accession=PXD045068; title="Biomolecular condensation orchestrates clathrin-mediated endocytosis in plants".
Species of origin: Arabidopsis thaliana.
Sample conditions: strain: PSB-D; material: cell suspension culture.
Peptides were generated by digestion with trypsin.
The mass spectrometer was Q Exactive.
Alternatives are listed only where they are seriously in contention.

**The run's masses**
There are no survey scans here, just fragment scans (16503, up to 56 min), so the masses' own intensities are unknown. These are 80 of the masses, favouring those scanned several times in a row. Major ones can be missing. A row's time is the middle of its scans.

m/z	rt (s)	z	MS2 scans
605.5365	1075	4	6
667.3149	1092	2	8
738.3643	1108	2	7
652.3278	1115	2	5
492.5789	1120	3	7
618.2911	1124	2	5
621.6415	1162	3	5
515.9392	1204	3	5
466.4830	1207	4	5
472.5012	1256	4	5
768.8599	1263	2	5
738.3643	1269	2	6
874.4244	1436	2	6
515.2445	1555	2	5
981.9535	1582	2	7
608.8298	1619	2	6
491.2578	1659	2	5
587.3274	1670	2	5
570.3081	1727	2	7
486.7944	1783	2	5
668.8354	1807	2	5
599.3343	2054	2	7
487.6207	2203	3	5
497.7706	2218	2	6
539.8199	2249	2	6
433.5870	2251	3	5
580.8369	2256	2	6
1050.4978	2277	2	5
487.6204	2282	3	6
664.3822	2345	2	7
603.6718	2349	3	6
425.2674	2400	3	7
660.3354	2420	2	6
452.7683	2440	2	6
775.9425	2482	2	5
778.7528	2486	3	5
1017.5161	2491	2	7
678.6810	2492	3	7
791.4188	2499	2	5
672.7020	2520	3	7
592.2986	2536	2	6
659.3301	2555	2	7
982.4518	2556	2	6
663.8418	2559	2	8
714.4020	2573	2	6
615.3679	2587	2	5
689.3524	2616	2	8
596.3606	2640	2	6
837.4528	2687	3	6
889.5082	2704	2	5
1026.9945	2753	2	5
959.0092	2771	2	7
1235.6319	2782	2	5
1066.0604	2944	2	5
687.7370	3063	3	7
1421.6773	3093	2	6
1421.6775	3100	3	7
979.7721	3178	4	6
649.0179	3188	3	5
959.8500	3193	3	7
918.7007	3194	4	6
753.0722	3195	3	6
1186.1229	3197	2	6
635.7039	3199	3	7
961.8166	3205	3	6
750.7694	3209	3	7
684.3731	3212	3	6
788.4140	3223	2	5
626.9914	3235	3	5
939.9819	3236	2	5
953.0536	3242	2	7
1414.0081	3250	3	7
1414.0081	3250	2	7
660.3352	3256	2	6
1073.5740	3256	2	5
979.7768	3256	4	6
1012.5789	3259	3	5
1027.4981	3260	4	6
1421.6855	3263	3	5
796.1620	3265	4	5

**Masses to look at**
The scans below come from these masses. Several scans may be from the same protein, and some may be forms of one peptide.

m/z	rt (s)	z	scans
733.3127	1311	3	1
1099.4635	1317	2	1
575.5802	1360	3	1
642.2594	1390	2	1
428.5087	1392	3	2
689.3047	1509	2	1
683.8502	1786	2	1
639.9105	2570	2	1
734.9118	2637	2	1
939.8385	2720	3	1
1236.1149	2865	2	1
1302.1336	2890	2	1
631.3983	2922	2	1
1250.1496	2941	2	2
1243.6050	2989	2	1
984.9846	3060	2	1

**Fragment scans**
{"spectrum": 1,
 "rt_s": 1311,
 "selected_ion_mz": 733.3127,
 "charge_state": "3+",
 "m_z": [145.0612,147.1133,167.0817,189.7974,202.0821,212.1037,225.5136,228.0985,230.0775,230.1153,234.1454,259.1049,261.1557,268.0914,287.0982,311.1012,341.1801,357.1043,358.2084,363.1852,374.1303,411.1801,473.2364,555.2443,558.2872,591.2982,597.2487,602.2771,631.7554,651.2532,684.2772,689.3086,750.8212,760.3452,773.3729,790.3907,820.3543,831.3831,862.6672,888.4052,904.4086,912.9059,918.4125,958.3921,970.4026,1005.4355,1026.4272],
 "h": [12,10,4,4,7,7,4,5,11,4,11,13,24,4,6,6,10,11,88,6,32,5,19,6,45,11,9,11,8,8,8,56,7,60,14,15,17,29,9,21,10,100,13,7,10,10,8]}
Peptide: SGNDPLDHQGGDSSAASEDPNK 0.99
Peak labels: y1+ 147.1133, y2+ 261.1557, y3+ 358.2084, y4+ 473.2364, y5+ 602.2771, y6+ 689.3086, y7+ 760.3452, y8+ 831.3831, y9+ 918.4125, y10+ 1005.4355, y18++ 912.9059, y19++ 970.4026, b2+ 145.0612, b3+ 259.1049, b4+ 374.1303, b12++ 597.2487, b14++ 684.2772, b21++ 1026.4272, y3-NH3+ 341.1801, b4-NH3+ 357.1043, b13-H2O++ 631.7554, ND-CO internal 202.0821, PN internal 212.1037, ND internal 230.0775, SAA internal 230.1153, GND internal 287.0982

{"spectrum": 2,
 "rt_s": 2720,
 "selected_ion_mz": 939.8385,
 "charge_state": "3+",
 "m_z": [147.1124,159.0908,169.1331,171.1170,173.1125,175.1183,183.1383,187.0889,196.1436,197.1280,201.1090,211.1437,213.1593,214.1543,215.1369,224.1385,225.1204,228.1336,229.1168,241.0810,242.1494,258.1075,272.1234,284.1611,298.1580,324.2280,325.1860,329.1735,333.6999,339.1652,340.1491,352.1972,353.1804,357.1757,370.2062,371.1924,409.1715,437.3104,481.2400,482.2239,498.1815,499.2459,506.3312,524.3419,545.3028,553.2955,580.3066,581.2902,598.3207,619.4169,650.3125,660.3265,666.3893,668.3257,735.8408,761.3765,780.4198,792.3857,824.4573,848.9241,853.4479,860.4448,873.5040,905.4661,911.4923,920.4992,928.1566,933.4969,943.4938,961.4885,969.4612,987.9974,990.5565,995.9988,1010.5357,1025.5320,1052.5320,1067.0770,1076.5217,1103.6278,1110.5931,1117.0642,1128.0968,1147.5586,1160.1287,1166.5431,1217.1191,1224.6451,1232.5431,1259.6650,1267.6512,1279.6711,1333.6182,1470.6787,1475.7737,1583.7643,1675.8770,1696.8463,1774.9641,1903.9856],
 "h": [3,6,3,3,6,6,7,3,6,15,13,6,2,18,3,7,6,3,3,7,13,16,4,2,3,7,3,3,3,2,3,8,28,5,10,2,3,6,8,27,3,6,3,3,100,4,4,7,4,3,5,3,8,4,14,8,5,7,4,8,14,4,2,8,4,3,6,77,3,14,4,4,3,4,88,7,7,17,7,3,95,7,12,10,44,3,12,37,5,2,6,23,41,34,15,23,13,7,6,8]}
Peptide: QLQEVSLPILILHGEADTVTDPSVSR 0.99
Peak labels: y1+ 175.1183, y5+ 545.3028, y6+ 660.3265, y7+ 761.3765, y8+ 860.4448, y9+ 961.4885, y10+ 1076.5217, y11+ 1147.5586, y13+ 1333.6182, y14+ 1470.6787, y14++ 735.8408, y15+ 1583.7643, y15++ 792.3857, y16+ 1696.8463, y16++ 848.9241, y17++ 905.4661, y19++ 1010.5357, y20++ 1067.0770, y21++ 1110.5931, y22++ 1160.1287, y23++ 1224.6451, b2+ 242.1494, b3+ 370.2062, b4+ 499.2459, b5+ 598.3207, y24-H2O++ 1279.6711, b2-H2O+ 224.1385, b2-NH3+ 225.1204, b3-H2O+ 352.1972, b3-NH3+ 353.1804, b4-H2O+ 481.2400, b4-NH3+ 482.2239, b5-H2O+ 580.3066, b5-NH3+ 581.2902, b6-NH3+ 668.3257, b7-H2O+ 780.4198, b9-H2O+ 990.5565, b17-NH3++ 920.4992, b21-H2O++ 1128.0968, a2+ 214.1543, LP internal 211.1437, EV internal 229.1168, QE internal 258.1075, PSV internal 284.1611, LPI internal 324.2280, QEV-H2O internal 339.1652, QEV internal 357.1757, LQE internal 371.1924, LPIL internal 437.3104

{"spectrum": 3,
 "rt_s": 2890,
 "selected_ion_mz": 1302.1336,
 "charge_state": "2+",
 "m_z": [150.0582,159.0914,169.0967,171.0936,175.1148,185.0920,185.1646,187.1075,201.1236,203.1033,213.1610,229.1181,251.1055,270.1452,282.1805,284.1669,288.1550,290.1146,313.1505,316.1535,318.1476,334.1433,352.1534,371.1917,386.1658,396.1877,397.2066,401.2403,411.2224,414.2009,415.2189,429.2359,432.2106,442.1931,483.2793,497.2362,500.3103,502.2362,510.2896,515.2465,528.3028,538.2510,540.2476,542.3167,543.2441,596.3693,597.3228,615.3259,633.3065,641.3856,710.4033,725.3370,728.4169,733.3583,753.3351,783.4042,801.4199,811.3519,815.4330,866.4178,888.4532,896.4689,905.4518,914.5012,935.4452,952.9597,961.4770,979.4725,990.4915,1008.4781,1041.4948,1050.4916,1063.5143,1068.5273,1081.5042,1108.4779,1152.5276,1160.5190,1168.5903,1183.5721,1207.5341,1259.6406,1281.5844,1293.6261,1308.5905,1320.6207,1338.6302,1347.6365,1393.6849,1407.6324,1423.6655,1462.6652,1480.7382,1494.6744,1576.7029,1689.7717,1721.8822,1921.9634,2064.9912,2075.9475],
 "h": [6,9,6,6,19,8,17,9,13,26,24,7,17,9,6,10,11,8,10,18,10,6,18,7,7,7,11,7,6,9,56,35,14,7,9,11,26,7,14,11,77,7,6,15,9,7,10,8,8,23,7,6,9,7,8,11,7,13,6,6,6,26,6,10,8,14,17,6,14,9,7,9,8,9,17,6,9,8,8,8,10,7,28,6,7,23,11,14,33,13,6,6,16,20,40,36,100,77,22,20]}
Peptide: VLSDIISWLNDHSLQAEGSSVTTM 0.99
Peak labels: y1+ 150.0582, y2+ 251.1055, y3+ 352.1534, y5+ 538.2510, y8+ 811.3519, y13+ 1347.6365, y14+ 1462.6652, y15+ 1576.7029, y16+ 1689.7717, y19+ 2075.9475, y21++ 1152.5276, b2+ 213.1610, b4+ 415.2189, b5+ 528.3028, b6+ 641.3856, b7+ 728.4169, b8+ 914.5012, b12+ 1393.6849, b13+ 1480.7382, b15+ 1721.8822, b17+ 1921.9634, b17++ 961.4770, y3-H2O+ 334.1433, b3-H2O+ 282.1805, b4-H2O+ 397.2066, b5-H2O+ 510.2896, b7-H2O+ 710.4033, b16-NH3++ 888.4532, b17-NH3++ 952.9597, b20-NH3++ 1068.5273, b22-NH3++ 1168.5903, a2+ 185.1646, a5+ 500.3103, precursor-NH3++ 1293.6261, SV-H2O internal 169.0967, TT-H2O internal 185.0920, SV internal 187.1075, LS internal 201.1236, TT internal 203.1033, DI internal 229.1181, SVT-H2O internal 270.1452, SVT internal 288.1550, QAEG internal 386.1658, LSDI internal 429.2359, Imm-W 159.0914

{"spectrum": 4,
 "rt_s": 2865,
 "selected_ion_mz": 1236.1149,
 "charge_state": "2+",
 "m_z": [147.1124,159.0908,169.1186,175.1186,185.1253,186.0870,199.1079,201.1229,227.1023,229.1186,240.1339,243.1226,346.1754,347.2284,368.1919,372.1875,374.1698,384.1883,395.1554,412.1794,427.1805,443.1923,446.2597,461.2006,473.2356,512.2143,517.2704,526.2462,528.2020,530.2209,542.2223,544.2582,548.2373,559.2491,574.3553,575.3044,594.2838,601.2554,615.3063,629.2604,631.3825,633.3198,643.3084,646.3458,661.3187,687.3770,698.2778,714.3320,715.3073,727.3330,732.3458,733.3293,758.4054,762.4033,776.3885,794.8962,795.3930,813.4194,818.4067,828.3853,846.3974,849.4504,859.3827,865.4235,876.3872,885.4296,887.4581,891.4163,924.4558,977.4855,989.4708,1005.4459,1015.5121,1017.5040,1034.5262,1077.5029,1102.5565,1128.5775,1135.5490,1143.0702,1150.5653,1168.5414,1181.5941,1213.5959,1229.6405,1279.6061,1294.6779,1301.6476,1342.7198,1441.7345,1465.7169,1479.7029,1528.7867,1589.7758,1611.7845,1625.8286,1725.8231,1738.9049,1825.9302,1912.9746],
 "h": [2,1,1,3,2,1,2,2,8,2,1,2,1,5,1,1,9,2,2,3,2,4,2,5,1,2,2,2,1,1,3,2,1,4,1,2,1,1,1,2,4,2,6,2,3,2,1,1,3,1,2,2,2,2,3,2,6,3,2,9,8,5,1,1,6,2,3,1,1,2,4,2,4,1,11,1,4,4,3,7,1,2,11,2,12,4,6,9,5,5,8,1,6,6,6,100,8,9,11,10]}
Peptide: ANPEFSSLPSFLFGQSMGGAVSLK 0.99
Peak labels: y1+ 147.1124, y3+ 347.2284, y6+ 574.3553, y7+ 631.3825, y9+ 849.4504, y11+ 1034.5262, y12+ 1181.5941, y13+ 1294.6779, y14+ 1441.7345, y15+ 1528.7867, y16+ 1625.8286, y16++ 813.4194, y17+ 1738.9049, y18+ 1825.9302, y19+ 1912.9746, b2+ 186.0870, b4+ 412.1794, b5+ 559.2491, b8+ 846.3974, y11-NH3+ 1017.5040, b4-NH3+ 395.1554, b5-NH3+ 542.2223, b6-NH3+ 629.2604, b7-H2O+ 715.3073, b8-H2O+ 828.3853, a4+ 384.1883, a8+ 818.4067, PE-CO internal 199.1079, SL internal 201.1229, PE internal 227.1023, PEF internal 374.1698, PEFS internal 461.2006, PEFSS internal 548.2373, PEFSSL internal 661.3187

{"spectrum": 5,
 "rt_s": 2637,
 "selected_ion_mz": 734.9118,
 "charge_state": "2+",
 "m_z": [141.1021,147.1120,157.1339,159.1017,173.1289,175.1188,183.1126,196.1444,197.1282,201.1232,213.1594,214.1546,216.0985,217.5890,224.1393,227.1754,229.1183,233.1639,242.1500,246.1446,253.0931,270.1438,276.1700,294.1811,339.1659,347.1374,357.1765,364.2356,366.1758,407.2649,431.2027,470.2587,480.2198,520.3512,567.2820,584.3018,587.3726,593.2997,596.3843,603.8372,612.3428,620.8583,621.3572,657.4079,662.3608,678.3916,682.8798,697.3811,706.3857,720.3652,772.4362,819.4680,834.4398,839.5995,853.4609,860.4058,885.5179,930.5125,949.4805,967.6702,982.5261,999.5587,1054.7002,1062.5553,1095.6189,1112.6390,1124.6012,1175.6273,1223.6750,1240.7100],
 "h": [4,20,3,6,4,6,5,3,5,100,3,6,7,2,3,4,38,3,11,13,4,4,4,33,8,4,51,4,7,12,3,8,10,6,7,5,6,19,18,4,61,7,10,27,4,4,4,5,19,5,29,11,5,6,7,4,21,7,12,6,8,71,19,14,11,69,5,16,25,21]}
Peptide: DIQLNLDHILFK 0.99
Peak labels: y1+ 147.1120, y2+ 294.1811, y3+ 407.2649, y4+ 520.3512, y5+ 657.4079, y6+ 772.4362, y7+ 885.5179, y8+ 999.5587, y9+ 1112.6390, y10+ 1240.7100, y10++ 620.8583, b2+ 229.1183, b3+ 357.1765, b4+ 470.2587, b5+ 584.3018, b6+ 697.3811, b8+ 949.4805, b9+ 1062.5553, b10+ 1175.6273, y2-H2O+ 276.1700, y8-NH3+ 982.5261, y9-NH3+ 1095.6189, y10-NH3+ 1223.6750, y10-NH3++ 612.3428, b3-H2O+ 339.1659, b5-NH3+ 567.2820, a2+ 201.1232, IQ-CO internal 214.1546, IL internal 227.1754, IQ internal 242.1500, DH internal 253.0931, HIL internal 364.2356, LDH internal 366.1758, NLDH internal 480.2198, y10++ M+1 621.3572

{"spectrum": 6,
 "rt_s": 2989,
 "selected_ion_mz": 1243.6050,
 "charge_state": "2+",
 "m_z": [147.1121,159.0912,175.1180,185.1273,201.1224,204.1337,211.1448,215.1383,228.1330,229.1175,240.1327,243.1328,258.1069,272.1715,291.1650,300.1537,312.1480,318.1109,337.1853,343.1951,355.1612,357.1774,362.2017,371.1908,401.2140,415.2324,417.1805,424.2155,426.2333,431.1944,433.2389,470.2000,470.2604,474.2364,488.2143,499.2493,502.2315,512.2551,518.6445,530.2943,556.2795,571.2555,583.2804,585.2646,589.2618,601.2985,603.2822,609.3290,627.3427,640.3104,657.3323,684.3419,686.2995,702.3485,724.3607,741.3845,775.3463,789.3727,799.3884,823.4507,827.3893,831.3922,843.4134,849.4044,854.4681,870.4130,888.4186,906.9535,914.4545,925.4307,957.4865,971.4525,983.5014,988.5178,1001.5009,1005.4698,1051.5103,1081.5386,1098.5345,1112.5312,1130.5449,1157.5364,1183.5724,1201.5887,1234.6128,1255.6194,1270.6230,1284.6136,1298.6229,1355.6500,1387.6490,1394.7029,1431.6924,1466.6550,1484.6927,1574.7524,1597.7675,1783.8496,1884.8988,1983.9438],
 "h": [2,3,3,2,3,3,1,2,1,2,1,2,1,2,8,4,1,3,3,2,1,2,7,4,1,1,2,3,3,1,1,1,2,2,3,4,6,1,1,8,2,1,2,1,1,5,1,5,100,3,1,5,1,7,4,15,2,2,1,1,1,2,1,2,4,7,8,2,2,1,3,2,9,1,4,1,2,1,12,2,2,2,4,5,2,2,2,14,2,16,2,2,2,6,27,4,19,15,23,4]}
Peptide: LADAMVTWIEAWDELNPPAASGK isolated at M+1 0.99
Peak labels: y1+ 147.1121, y2+ 204.1337, y3+ 291.1650, y4+ 362.2017, y5+ 433.2389, y6+ 530.2943, y7+ 627.3427, y8+ 741.3845, y9+ 854.4681, y10+ 983.5014, y11+ 1098.5345, y12+ 1284.6136, y13+ 1355.6500, y14+ 1484.6927, y15+ 1597.7675, y15++ 799.3884, y16+ 1783.8496, y17+ 1884.8988, b2+ 185.1273, b3+ 300.1537, b4+ 371.1908, b5+ 502.2315, b6+ 601.2985, b7+ 702.3485, b8+ 888.4186, b9+ 1001.5009, b10+ 1130.5449, b11+ 1201.5887, b12+ 1387.6490, y5-H2O+ 415.2324, y7-H2O+ 609.3290, y8-NH3+ 724.3607, b6-H2O+ 583.2804, b7-H2O+ 684.3419, b8-H2O+ 870.4130, b10-H2O+ 1112.5312, b11-H2O+ 1183.5724, a4+ 343.1951, a5+ 474.2364, VT internal 201.1224, IE-CO internal 215.1383, LN internal 228.1330, PAA internal 240.1327, IE internal 243.1328, ADA internal 258.1069, DAM internal 318.1109, PPAA internal 337.1853, ELN internal 357.1774, TWI internal 401.2140, DAMV internal 417.1805, PPAAS internal 424.2155, Imm-W 159.0912

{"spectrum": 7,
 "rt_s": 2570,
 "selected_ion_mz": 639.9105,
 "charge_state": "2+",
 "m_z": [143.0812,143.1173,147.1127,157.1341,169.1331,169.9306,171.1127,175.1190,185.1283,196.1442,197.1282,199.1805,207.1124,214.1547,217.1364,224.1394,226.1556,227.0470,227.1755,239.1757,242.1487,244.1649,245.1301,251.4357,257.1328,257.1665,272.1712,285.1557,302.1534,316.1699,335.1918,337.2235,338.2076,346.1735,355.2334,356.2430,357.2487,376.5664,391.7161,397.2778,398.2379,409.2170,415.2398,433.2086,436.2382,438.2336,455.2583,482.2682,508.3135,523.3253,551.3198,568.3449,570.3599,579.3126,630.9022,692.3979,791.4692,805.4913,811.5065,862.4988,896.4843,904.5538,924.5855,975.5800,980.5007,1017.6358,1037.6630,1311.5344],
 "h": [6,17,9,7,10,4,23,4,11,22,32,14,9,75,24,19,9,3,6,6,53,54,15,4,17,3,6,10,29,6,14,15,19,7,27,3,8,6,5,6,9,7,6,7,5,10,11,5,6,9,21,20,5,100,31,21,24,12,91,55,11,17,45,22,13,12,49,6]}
Peptide: QILIGLANVLPK 0.99
Peak labels: y1+ 147.1127, y2+ 244.1649, y3+ 357.2487, y5+ 570.3599, y8+ 811.5065, y9+ 924.5855, y10+ 1037.6630, b2+ 242.1487, b3+ 355.2334, y2-H2O+ 226.1556, b2-H2O+ 224.1394, b3-H2O+ 337.2235, b3-NH3+ 338.2076, b5-NH3+ 508.3135, b8-H2O+ 805.4913, b9-H2O+ 904.5538, b10-H2O+ 1017.6358, a2+ 214.1547, precursor-H2O++ 630.9022, LA-CO internal 157.1341, LA internal 185.1283, IL-CO internal 199.1805, IL internal 227.1755, ANV internal 285.1557, ILIG internal 397.2778, LANV internal 398.2379
Another precursor seems to contribute: GLMIAVIPFTSK, 2+, precursor 638.87. Ions: b2+ 171.1127, b3+ 302.1534, y3+ 335.1918, b4+ 415.2398, y5+ 579.3126, y6+ 692.3979, y7+ 791.4692, y8+ 862.4988, y9+ 975.5800

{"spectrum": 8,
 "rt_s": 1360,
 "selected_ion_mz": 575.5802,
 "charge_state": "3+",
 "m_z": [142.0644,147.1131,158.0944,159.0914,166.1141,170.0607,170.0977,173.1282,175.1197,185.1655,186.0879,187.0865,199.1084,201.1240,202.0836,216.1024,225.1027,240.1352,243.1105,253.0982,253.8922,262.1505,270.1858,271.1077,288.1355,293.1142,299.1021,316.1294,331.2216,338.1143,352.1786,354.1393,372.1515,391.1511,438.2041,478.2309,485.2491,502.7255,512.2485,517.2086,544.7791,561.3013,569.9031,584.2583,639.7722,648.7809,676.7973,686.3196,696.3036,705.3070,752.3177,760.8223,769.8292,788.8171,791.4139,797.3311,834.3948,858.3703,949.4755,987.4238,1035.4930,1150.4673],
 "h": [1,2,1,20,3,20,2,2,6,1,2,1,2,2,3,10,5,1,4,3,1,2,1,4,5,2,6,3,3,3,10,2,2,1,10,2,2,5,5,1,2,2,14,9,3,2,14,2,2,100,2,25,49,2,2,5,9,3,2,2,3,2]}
Peptide: WEGGQYEGDENERR 0.99
Peak labels: y1+ 175.1197, y2+ 331.2216, y2++ 166.1141, y5++ 352.1786, y7++ 438.2041, y8++ 502.7255, y9++ 584.2583, y11++ 676.7973, y12++ 705.3070, y13++ 769.8292, b2+ 316.1294, y1-NH3+ 158.0944, y5-NH3+ 686.3196, y7-NH3+ 858.3703, y8-NH3+ 987.4238, y10-NH3++ 639.7722, y12-H2O++ 696.3036, y13-H2O++ 760.8223, a2+ 288.1355, precursor-NH3+++ 569.9031, GQ internal 186.0879, GGQ internal 243.1105, YE internal 293.1142, EGGQ internal 372.1515, Imm-W 159.0914

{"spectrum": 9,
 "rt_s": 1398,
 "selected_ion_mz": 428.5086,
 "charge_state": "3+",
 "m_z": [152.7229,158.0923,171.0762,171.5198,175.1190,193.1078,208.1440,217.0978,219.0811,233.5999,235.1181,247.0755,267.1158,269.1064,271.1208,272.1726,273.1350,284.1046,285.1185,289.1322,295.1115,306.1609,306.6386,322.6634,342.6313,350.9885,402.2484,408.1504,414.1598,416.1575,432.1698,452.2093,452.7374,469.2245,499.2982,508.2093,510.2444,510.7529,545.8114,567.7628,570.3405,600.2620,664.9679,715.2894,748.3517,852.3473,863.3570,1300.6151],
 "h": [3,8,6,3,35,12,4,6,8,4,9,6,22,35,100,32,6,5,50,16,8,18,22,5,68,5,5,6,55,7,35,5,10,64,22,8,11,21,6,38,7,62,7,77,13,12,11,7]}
Peptide: HMYHDMYMR 0.99
Peak labels: y1+ 175.1190, y2+ 306.1609, y3+ 469.2245, y3++ 235.1181, y4+ 600.2620, y5+ 715.2894, y6+ 852.3473, y7++ 508.2093, b2+ 269.1064, b3+ 432.1698, b4++ 285.1185, b5++ 342.6313, b6++ 408.1504, y1-NH3+ 158.0923, y2-NH3+ 289.1322, b3-H2O+ 414.1598, DM-CO internal 219.0811, DM internal 247.0755, MY-CO internal 267.1158, MY internal 295.1115, YHD internal 416.1575

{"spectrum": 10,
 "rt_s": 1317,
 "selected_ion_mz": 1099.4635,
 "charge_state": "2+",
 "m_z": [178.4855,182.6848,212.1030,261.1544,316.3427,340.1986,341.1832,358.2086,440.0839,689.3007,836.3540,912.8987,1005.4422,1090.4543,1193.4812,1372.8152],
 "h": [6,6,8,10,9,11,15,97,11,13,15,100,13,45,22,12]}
Same neutral mass as scan 1, at another charge and at about the same time. Recurring here: that scan's y2+, y3+, y6+, y10+ and y18++.
Peptide: SGNDPLDHQGGDSSAASEDPNK 0.90
Peak labels: y2+ 261.1544, y3+ 358.2086, y6+ 689.3007, y10+ 1005.4422, y18++ 912.8987, b8+ 836.3540, b12+ 1193.4812, y3-H2O+ 340.1986, y3-NH3+ 341.1832, precursor-H2O++ 1090.4543, PN internal 212.1030

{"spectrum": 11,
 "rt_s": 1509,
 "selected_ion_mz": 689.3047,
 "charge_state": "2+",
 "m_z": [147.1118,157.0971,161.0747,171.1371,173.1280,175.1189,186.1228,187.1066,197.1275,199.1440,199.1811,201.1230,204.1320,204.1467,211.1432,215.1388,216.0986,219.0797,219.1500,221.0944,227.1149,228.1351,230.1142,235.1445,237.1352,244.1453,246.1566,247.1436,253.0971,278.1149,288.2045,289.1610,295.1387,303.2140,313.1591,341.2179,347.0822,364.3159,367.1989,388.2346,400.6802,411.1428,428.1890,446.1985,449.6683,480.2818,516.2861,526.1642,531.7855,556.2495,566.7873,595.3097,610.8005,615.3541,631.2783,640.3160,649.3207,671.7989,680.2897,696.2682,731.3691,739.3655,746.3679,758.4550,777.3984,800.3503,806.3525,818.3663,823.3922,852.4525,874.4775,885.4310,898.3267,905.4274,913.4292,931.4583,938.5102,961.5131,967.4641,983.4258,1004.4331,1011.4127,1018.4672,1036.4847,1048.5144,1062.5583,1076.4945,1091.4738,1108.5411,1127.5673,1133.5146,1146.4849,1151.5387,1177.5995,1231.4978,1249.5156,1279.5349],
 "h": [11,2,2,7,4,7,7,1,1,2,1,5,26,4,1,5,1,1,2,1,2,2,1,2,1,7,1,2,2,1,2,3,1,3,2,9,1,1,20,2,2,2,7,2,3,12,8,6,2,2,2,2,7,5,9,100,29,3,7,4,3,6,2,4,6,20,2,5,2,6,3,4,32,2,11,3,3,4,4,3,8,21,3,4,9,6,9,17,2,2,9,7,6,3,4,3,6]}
Peptide: unassigned

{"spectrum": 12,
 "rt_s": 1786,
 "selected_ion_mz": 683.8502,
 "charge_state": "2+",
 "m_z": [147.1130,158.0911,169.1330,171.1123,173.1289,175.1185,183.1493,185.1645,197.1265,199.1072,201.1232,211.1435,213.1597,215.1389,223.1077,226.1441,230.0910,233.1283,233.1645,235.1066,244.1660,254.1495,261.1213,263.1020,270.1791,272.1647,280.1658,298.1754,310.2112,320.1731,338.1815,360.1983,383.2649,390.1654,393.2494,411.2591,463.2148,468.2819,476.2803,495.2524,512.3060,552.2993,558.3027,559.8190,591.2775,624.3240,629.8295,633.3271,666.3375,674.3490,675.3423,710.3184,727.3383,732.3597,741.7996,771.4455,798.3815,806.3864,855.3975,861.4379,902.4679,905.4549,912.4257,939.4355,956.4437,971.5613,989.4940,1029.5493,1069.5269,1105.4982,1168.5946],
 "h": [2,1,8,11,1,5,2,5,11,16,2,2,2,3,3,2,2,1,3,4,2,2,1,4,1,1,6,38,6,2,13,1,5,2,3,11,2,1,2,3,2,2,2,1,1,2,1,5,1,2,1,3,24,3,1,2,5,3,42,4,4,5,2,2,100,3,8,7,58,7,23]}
Peptide: ISPLTFSAGNTMK 0.35
Peak labels: y1+ 147.1130, y8+ 855.3975, y9+ 956.4437, y10+ 1069.5269, b2+ 201.1232, b3+ 298.1754, b4+ 411.2591, b5+ 512.3060, y9-NH3+ 939.4355, b3-H2O+ 280.1658, b4-H2O+ 393.2494, a2+ 173.1289, a3+ 270.1791, a4+ 383.2649, precursor-NH3++ 675.3423, PL-CO internal 183.1493, LT-H2O internal 197.1265, PL internal 211.1435, LT internal 215.1389, FS internal 235.1066

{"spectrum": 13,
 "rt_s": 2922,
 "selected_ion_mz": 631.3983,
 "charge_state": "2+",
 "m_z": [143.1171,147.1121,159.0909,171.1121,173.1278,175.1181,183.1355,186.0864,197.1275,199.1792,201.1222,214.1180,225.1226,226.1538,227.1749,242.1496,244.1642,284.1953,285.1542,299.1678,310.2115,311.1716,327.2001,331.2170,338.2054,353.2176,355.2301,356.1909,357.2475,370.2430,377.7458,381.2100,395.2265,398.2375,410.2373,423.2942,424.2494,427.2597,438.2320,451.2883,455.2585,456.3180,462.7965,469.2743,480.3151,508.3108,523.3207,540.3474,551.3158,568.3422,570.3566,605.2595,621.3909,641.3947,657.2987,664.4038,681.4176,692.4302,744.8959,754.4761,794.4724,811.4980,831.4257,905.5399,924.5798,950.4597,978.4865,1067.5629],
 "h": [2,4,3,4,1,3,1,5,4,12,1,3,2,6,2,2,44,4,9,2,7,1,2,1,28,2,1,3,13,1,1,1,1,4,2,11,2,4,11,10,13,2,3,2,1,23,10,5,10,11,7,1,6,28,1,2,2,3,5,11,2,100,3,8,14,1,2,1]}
Against scan 7, this peptide measures about 17.02 Da lighter. Shared peaks include that scan's y1+, y2+, y3+, y5+, y8+ and y9+. Shifted by that mass: scan 7's b2+ to 225.1226, b3+ to 338.2054.
Peptide: [-17.0265]-QILIGLANVLPK 0.99
Peak labels: y1+ 147.1121, y2+ 244.1642, y3+ 357.2475, y4+ 456.3180, y5+ 570.3566, y6+ 641.3947, y7+ 754.4761, y7++ 377.7458, y8+ 811.4980, y9+ 924.5798, y9++ 462.7965, b2+ 225.1226, b3+ 338.2054, b4+ 451.2883, b5+ 508.3108, b6+ 621.3909, b7+ 692.4302, b9+ 905.5399, y2-H2O+ 226.1538, y8-NH3+ 794.4724, a2+ 197.1275, a3+ 310.2115, a4+ 423.2942, a5+ 480.3151, IG-CO internal 143.1171, IG internal 171.1121, AN internal 186.0864, IL-CO internal 199.1792, NV internal 214.1180, IL internal 227.1749, GLA internal 242.1496, LIG internal 284.1953, ANV internal 285.1542, LAN internal 299.1678, NVL internal 327.2001, IGLA internal 355.2301, GLAN internal 356.1909, LANV internal 398.2375, NVLP internal 424.2494

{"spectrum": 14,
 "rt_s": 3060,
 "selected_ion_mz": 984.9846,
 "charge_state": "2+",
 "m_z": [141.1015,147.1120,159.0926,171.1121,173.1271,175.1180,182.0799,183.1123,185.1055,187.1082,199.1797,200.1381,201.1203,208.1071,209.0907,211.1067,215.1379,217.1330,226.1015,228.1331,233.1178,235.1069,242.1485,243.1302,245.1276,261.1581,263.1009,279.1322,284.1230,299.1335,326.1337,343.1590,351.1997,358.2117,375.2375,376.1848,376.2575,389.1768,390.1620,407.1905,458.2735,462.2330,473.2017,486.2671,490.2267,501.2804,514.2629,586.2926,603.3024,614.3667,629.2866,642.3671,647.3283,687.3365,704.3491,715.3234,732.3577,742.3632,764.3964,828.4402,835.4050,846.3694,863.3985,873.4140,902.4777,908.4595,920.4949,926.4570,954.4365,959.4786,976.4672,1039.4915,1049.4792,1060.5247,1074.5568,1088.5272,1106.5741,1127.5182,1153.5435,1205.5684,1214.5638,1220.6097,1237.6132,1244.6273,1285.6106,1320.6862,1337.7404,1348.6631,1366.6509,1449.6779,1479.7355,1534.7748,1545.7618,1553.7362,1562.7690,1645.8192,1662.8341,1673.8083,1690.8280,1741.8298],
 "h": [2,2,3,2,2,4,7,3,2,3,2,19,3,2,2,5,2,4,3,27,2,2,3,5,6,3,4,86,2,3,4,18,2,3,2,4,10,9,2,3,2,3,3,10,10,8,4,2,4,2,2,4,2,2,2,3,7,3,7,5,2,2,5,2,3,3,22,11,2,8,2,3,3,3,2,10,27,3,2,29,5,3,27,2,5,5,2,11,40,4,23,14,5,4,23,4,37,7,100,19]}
Peptide: NLDFLEMWRPFLQPY 0.99
Peak labels: y1+ 182.0799, y2+ 279.1322, y3+ 407.1905, y6+ 764.3964, y7+ 920.4949, y8+ 1106.5741, y9+ 1237.6132, y10+ 1366.6509, y11+ 1479.7355, y13+ 1741.8298, b2+ 228.1331, b3+ 343.1590, b4+ 490.2267, b6+ 732.3577, b7+ 863.3985, b8+ 1049.4792, b9+ 1205.5684, b11+ 1449.6779, b12+ 1562.7690, b13+ 1690.8280, y3-H2O+ 389.1768, y3-NH3+ 390.1620, b2-NH3+ 211.1067, b3-NH3+ 326.1337, b4-NH3+ 473.2017, b6-NH3+ 715.3234, b7-NH3+ 846.3694, b13-NH3+ 1673.8083, a2+ 200.1381, a4+ 462.2330, a12+ 1534.7748, a13+ 1662.8341, precursor-NH3++ 976.4672, LE-CO internal 215.1379, PF-CO internal 217.1330, DF-CO internal 235.1069, LQ internal 242.1485, LE internal 243.1302, PF internal 245.1276, FL internal 261.1581, DF internal 263.1009, PFL internal 358.2117, LDF internal 376.1848, PFLQ internal 486.2671, Imm-W 159.0926

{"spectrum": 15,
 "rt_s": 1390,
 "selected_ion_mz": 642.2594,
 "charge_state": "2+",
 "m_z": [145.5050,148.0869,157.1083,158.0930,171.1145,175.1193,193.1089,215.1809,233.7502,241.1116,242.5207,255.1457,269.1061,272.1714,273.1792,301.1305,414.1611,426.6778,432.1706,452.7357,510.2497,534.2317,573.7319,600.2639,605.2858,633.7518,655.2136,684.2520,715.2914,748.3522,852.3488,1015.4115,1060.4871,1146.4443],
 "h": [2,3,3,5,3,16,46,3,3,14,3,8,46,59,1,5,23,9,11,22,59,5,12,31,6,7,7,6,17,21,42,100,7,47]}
Same neutral mass as scan 9, at another charge and at about the same time. Recurring here: that scan's b2+, b3+, y1+, y4+, y5+ and y6+.
Peptide: HMYHDMYMR 0.99
Peak labels: y1+ 175.1193, y4+ 600.2639, y5+ 715.2914, y6+ 852.3488, y6++ 426.6778, y7+ 1015.4115, y8+ 1146.4443, y8++ 573.7319, b2+ 269.1061, b3+ 432.1706, b5+ 684.2520, y1-H2O+ 157.1083, y1-NH3+ 158.0930, b3-H2O+ 414.1611, a2+ 241.1116, precursor-NH3++ 633.7518, YH internal 301.1305

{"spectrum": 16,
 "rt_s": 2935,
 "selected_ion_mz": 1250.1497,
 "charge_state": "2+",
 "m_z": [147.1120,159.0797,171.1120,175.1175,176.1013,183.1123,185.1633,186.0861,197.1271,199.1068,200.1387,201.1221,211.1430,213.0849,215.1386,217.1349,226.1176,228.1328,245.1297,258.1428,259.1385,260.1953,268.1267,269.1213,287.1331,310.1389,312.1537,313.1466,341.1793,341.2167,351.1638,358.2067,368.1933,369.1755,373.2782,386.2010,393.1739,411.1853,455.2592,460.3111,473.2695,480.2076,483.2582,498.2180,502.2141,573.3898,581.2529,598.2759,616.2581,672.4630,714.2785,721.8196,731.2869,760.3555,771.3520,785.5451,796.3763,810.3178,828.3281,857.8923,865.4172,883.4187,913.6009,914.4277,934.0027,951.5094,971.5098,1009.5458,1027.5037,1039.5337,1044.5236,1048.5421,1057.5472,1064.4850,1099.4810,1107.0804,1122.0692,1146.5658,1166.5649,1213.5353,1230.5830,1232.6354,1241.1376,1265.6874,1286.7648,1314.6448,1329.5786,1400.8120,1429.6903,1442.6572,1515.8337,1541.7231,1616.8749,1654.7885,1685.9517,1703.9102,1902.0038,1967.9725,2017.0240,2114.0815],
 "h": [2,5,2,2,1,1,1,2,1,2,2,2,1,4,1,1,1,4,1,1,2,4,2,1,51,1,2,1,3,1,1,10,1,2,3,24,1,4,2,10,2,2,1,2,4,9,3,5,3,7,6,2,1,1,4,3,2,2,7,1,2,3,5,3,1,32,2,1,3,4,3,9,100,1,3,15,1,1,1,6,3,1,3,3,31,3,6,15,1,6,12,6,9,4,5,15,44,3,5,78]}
Peptide: TGQVPDPTSTDNPEFQIVLSIIK 0.99
Peak labels: y1+ 147.1120, y2+ 260.1953, y3+ 373.2782, y4+ 460.3111, y5+ 573.3898, y6+ 672.4630, y7+ 785.5451, y8+ 913.6009, y11+ 1286.7648, y12+ 1400.8120, y13+ 1515.8337, y14+ 1616.8749, y15+ 1703.9102, y17+ 1902.0038, y17++ 951.5094, y18+ 2017.0240, y19+ 2114.0815, y19++ 1057.5472, y20++ 1107.0804, b3+ 287.1331, b4+ 386.2010, b5+ 483.2582, b6+ 598.2759, b8+ 796.3763, b9+ 883.4187, b11+ 1099.4810, b12+ 1213.5353, y19-H2O++ 1048.5421, b3-H2O+ 269.1213, b4-H2O+ 368.1933, b4-NH3+ 369.1755, b6-NH3+ 581.2529, a3+ 259.1385, a4+ 358.2067, a5+ 455.2592, precursor-H2O++ 1241.1376, PT-CO internal 171.1120, LS-H2O internal 183.1123, GQ internal 186.0861, VP internal 197.1271, PT internal 199.1068, QV-CO internal 200.1387, LS internal 201.1221, PD internal 213.0849, QV internal 228.1328, PDP internal 310.1389, VPD internal 312.1537, QIV internal 341.2167, PDPT internal 411.1853, PDPTS internal 498.2180, PTSTD internal 502.2141

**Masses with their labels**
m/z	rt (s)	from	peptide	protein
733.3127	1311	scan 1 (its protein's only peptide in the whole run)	SGNDPLDHQGGDSSAASEDPNK	GCK domain-containing protein (A0A5S9WWR3) (rests on one peptide)
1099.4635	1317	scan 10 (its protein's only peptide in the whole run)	SGNDPLDHQGGDSSAASEDPNK	GCK domain-containing protein (A0A5S9WWR3) (rests on one peptide)
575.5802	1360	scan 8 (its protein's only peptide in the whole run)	WEGGQYEGDENERR	EMB3004 (rests on one peptide)
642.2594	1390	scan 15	HMYHDMYMR	RPL19A
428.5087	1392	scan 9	HMYHDMYMR	RPL19A
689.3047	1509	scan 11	unassigned	-
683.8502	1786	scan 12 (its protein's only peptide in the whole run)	ISPLTFSAGNTMK (only a guess)	hypothetical protein (A0A7G2DQ20), if the peptide is right (rests on one peptide)
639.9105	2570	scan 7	QILIGLANVLPK	MAGL15
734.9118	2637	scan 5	DIQLNLDHILFK	MAGL15
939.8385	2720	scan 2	QLQEVSLPILILHGEADTVTDPSVSR	MAGL15
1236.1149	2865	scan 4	ANPEFSSLPSFLFGQSMGGAVSLK	MAGL15
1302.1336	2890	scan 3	VLSDIISWLNDHSLQAEGSSVTTM	MAGL15
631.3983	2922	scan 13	[-17.0265]-QILIGLANVLPK	MAGL15
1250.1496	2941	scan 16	TGQVPDPTSTDNPEFQIVLSIIK	SAHH1
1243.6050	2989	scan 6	LADAMVTWIEAWDELNPPAASGK isolated at M+1	RGP2
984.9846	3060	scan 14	NLDFLEMWRPFLQPY	RGP2 (or a close relative)

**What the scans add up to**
- Scans 2, 3, 4, 5, 7 and 13: 5 peptides of Alpha/beta-Hydrolases superfamily protein (MAGL15, A0A1P8B9I4). These scans cover residues 68-79, 181-204, 237-248, 300-325 and 360-383 of its 383 residues.
- Scans 6 and 14: 2 peptides of UDP-arabinopyranose mutase 2 (RGP2, Q9LFW1). These scans cover residues 31-45 and 337-359 of its 360 residues. 1 of the peptides could also come from a close relative.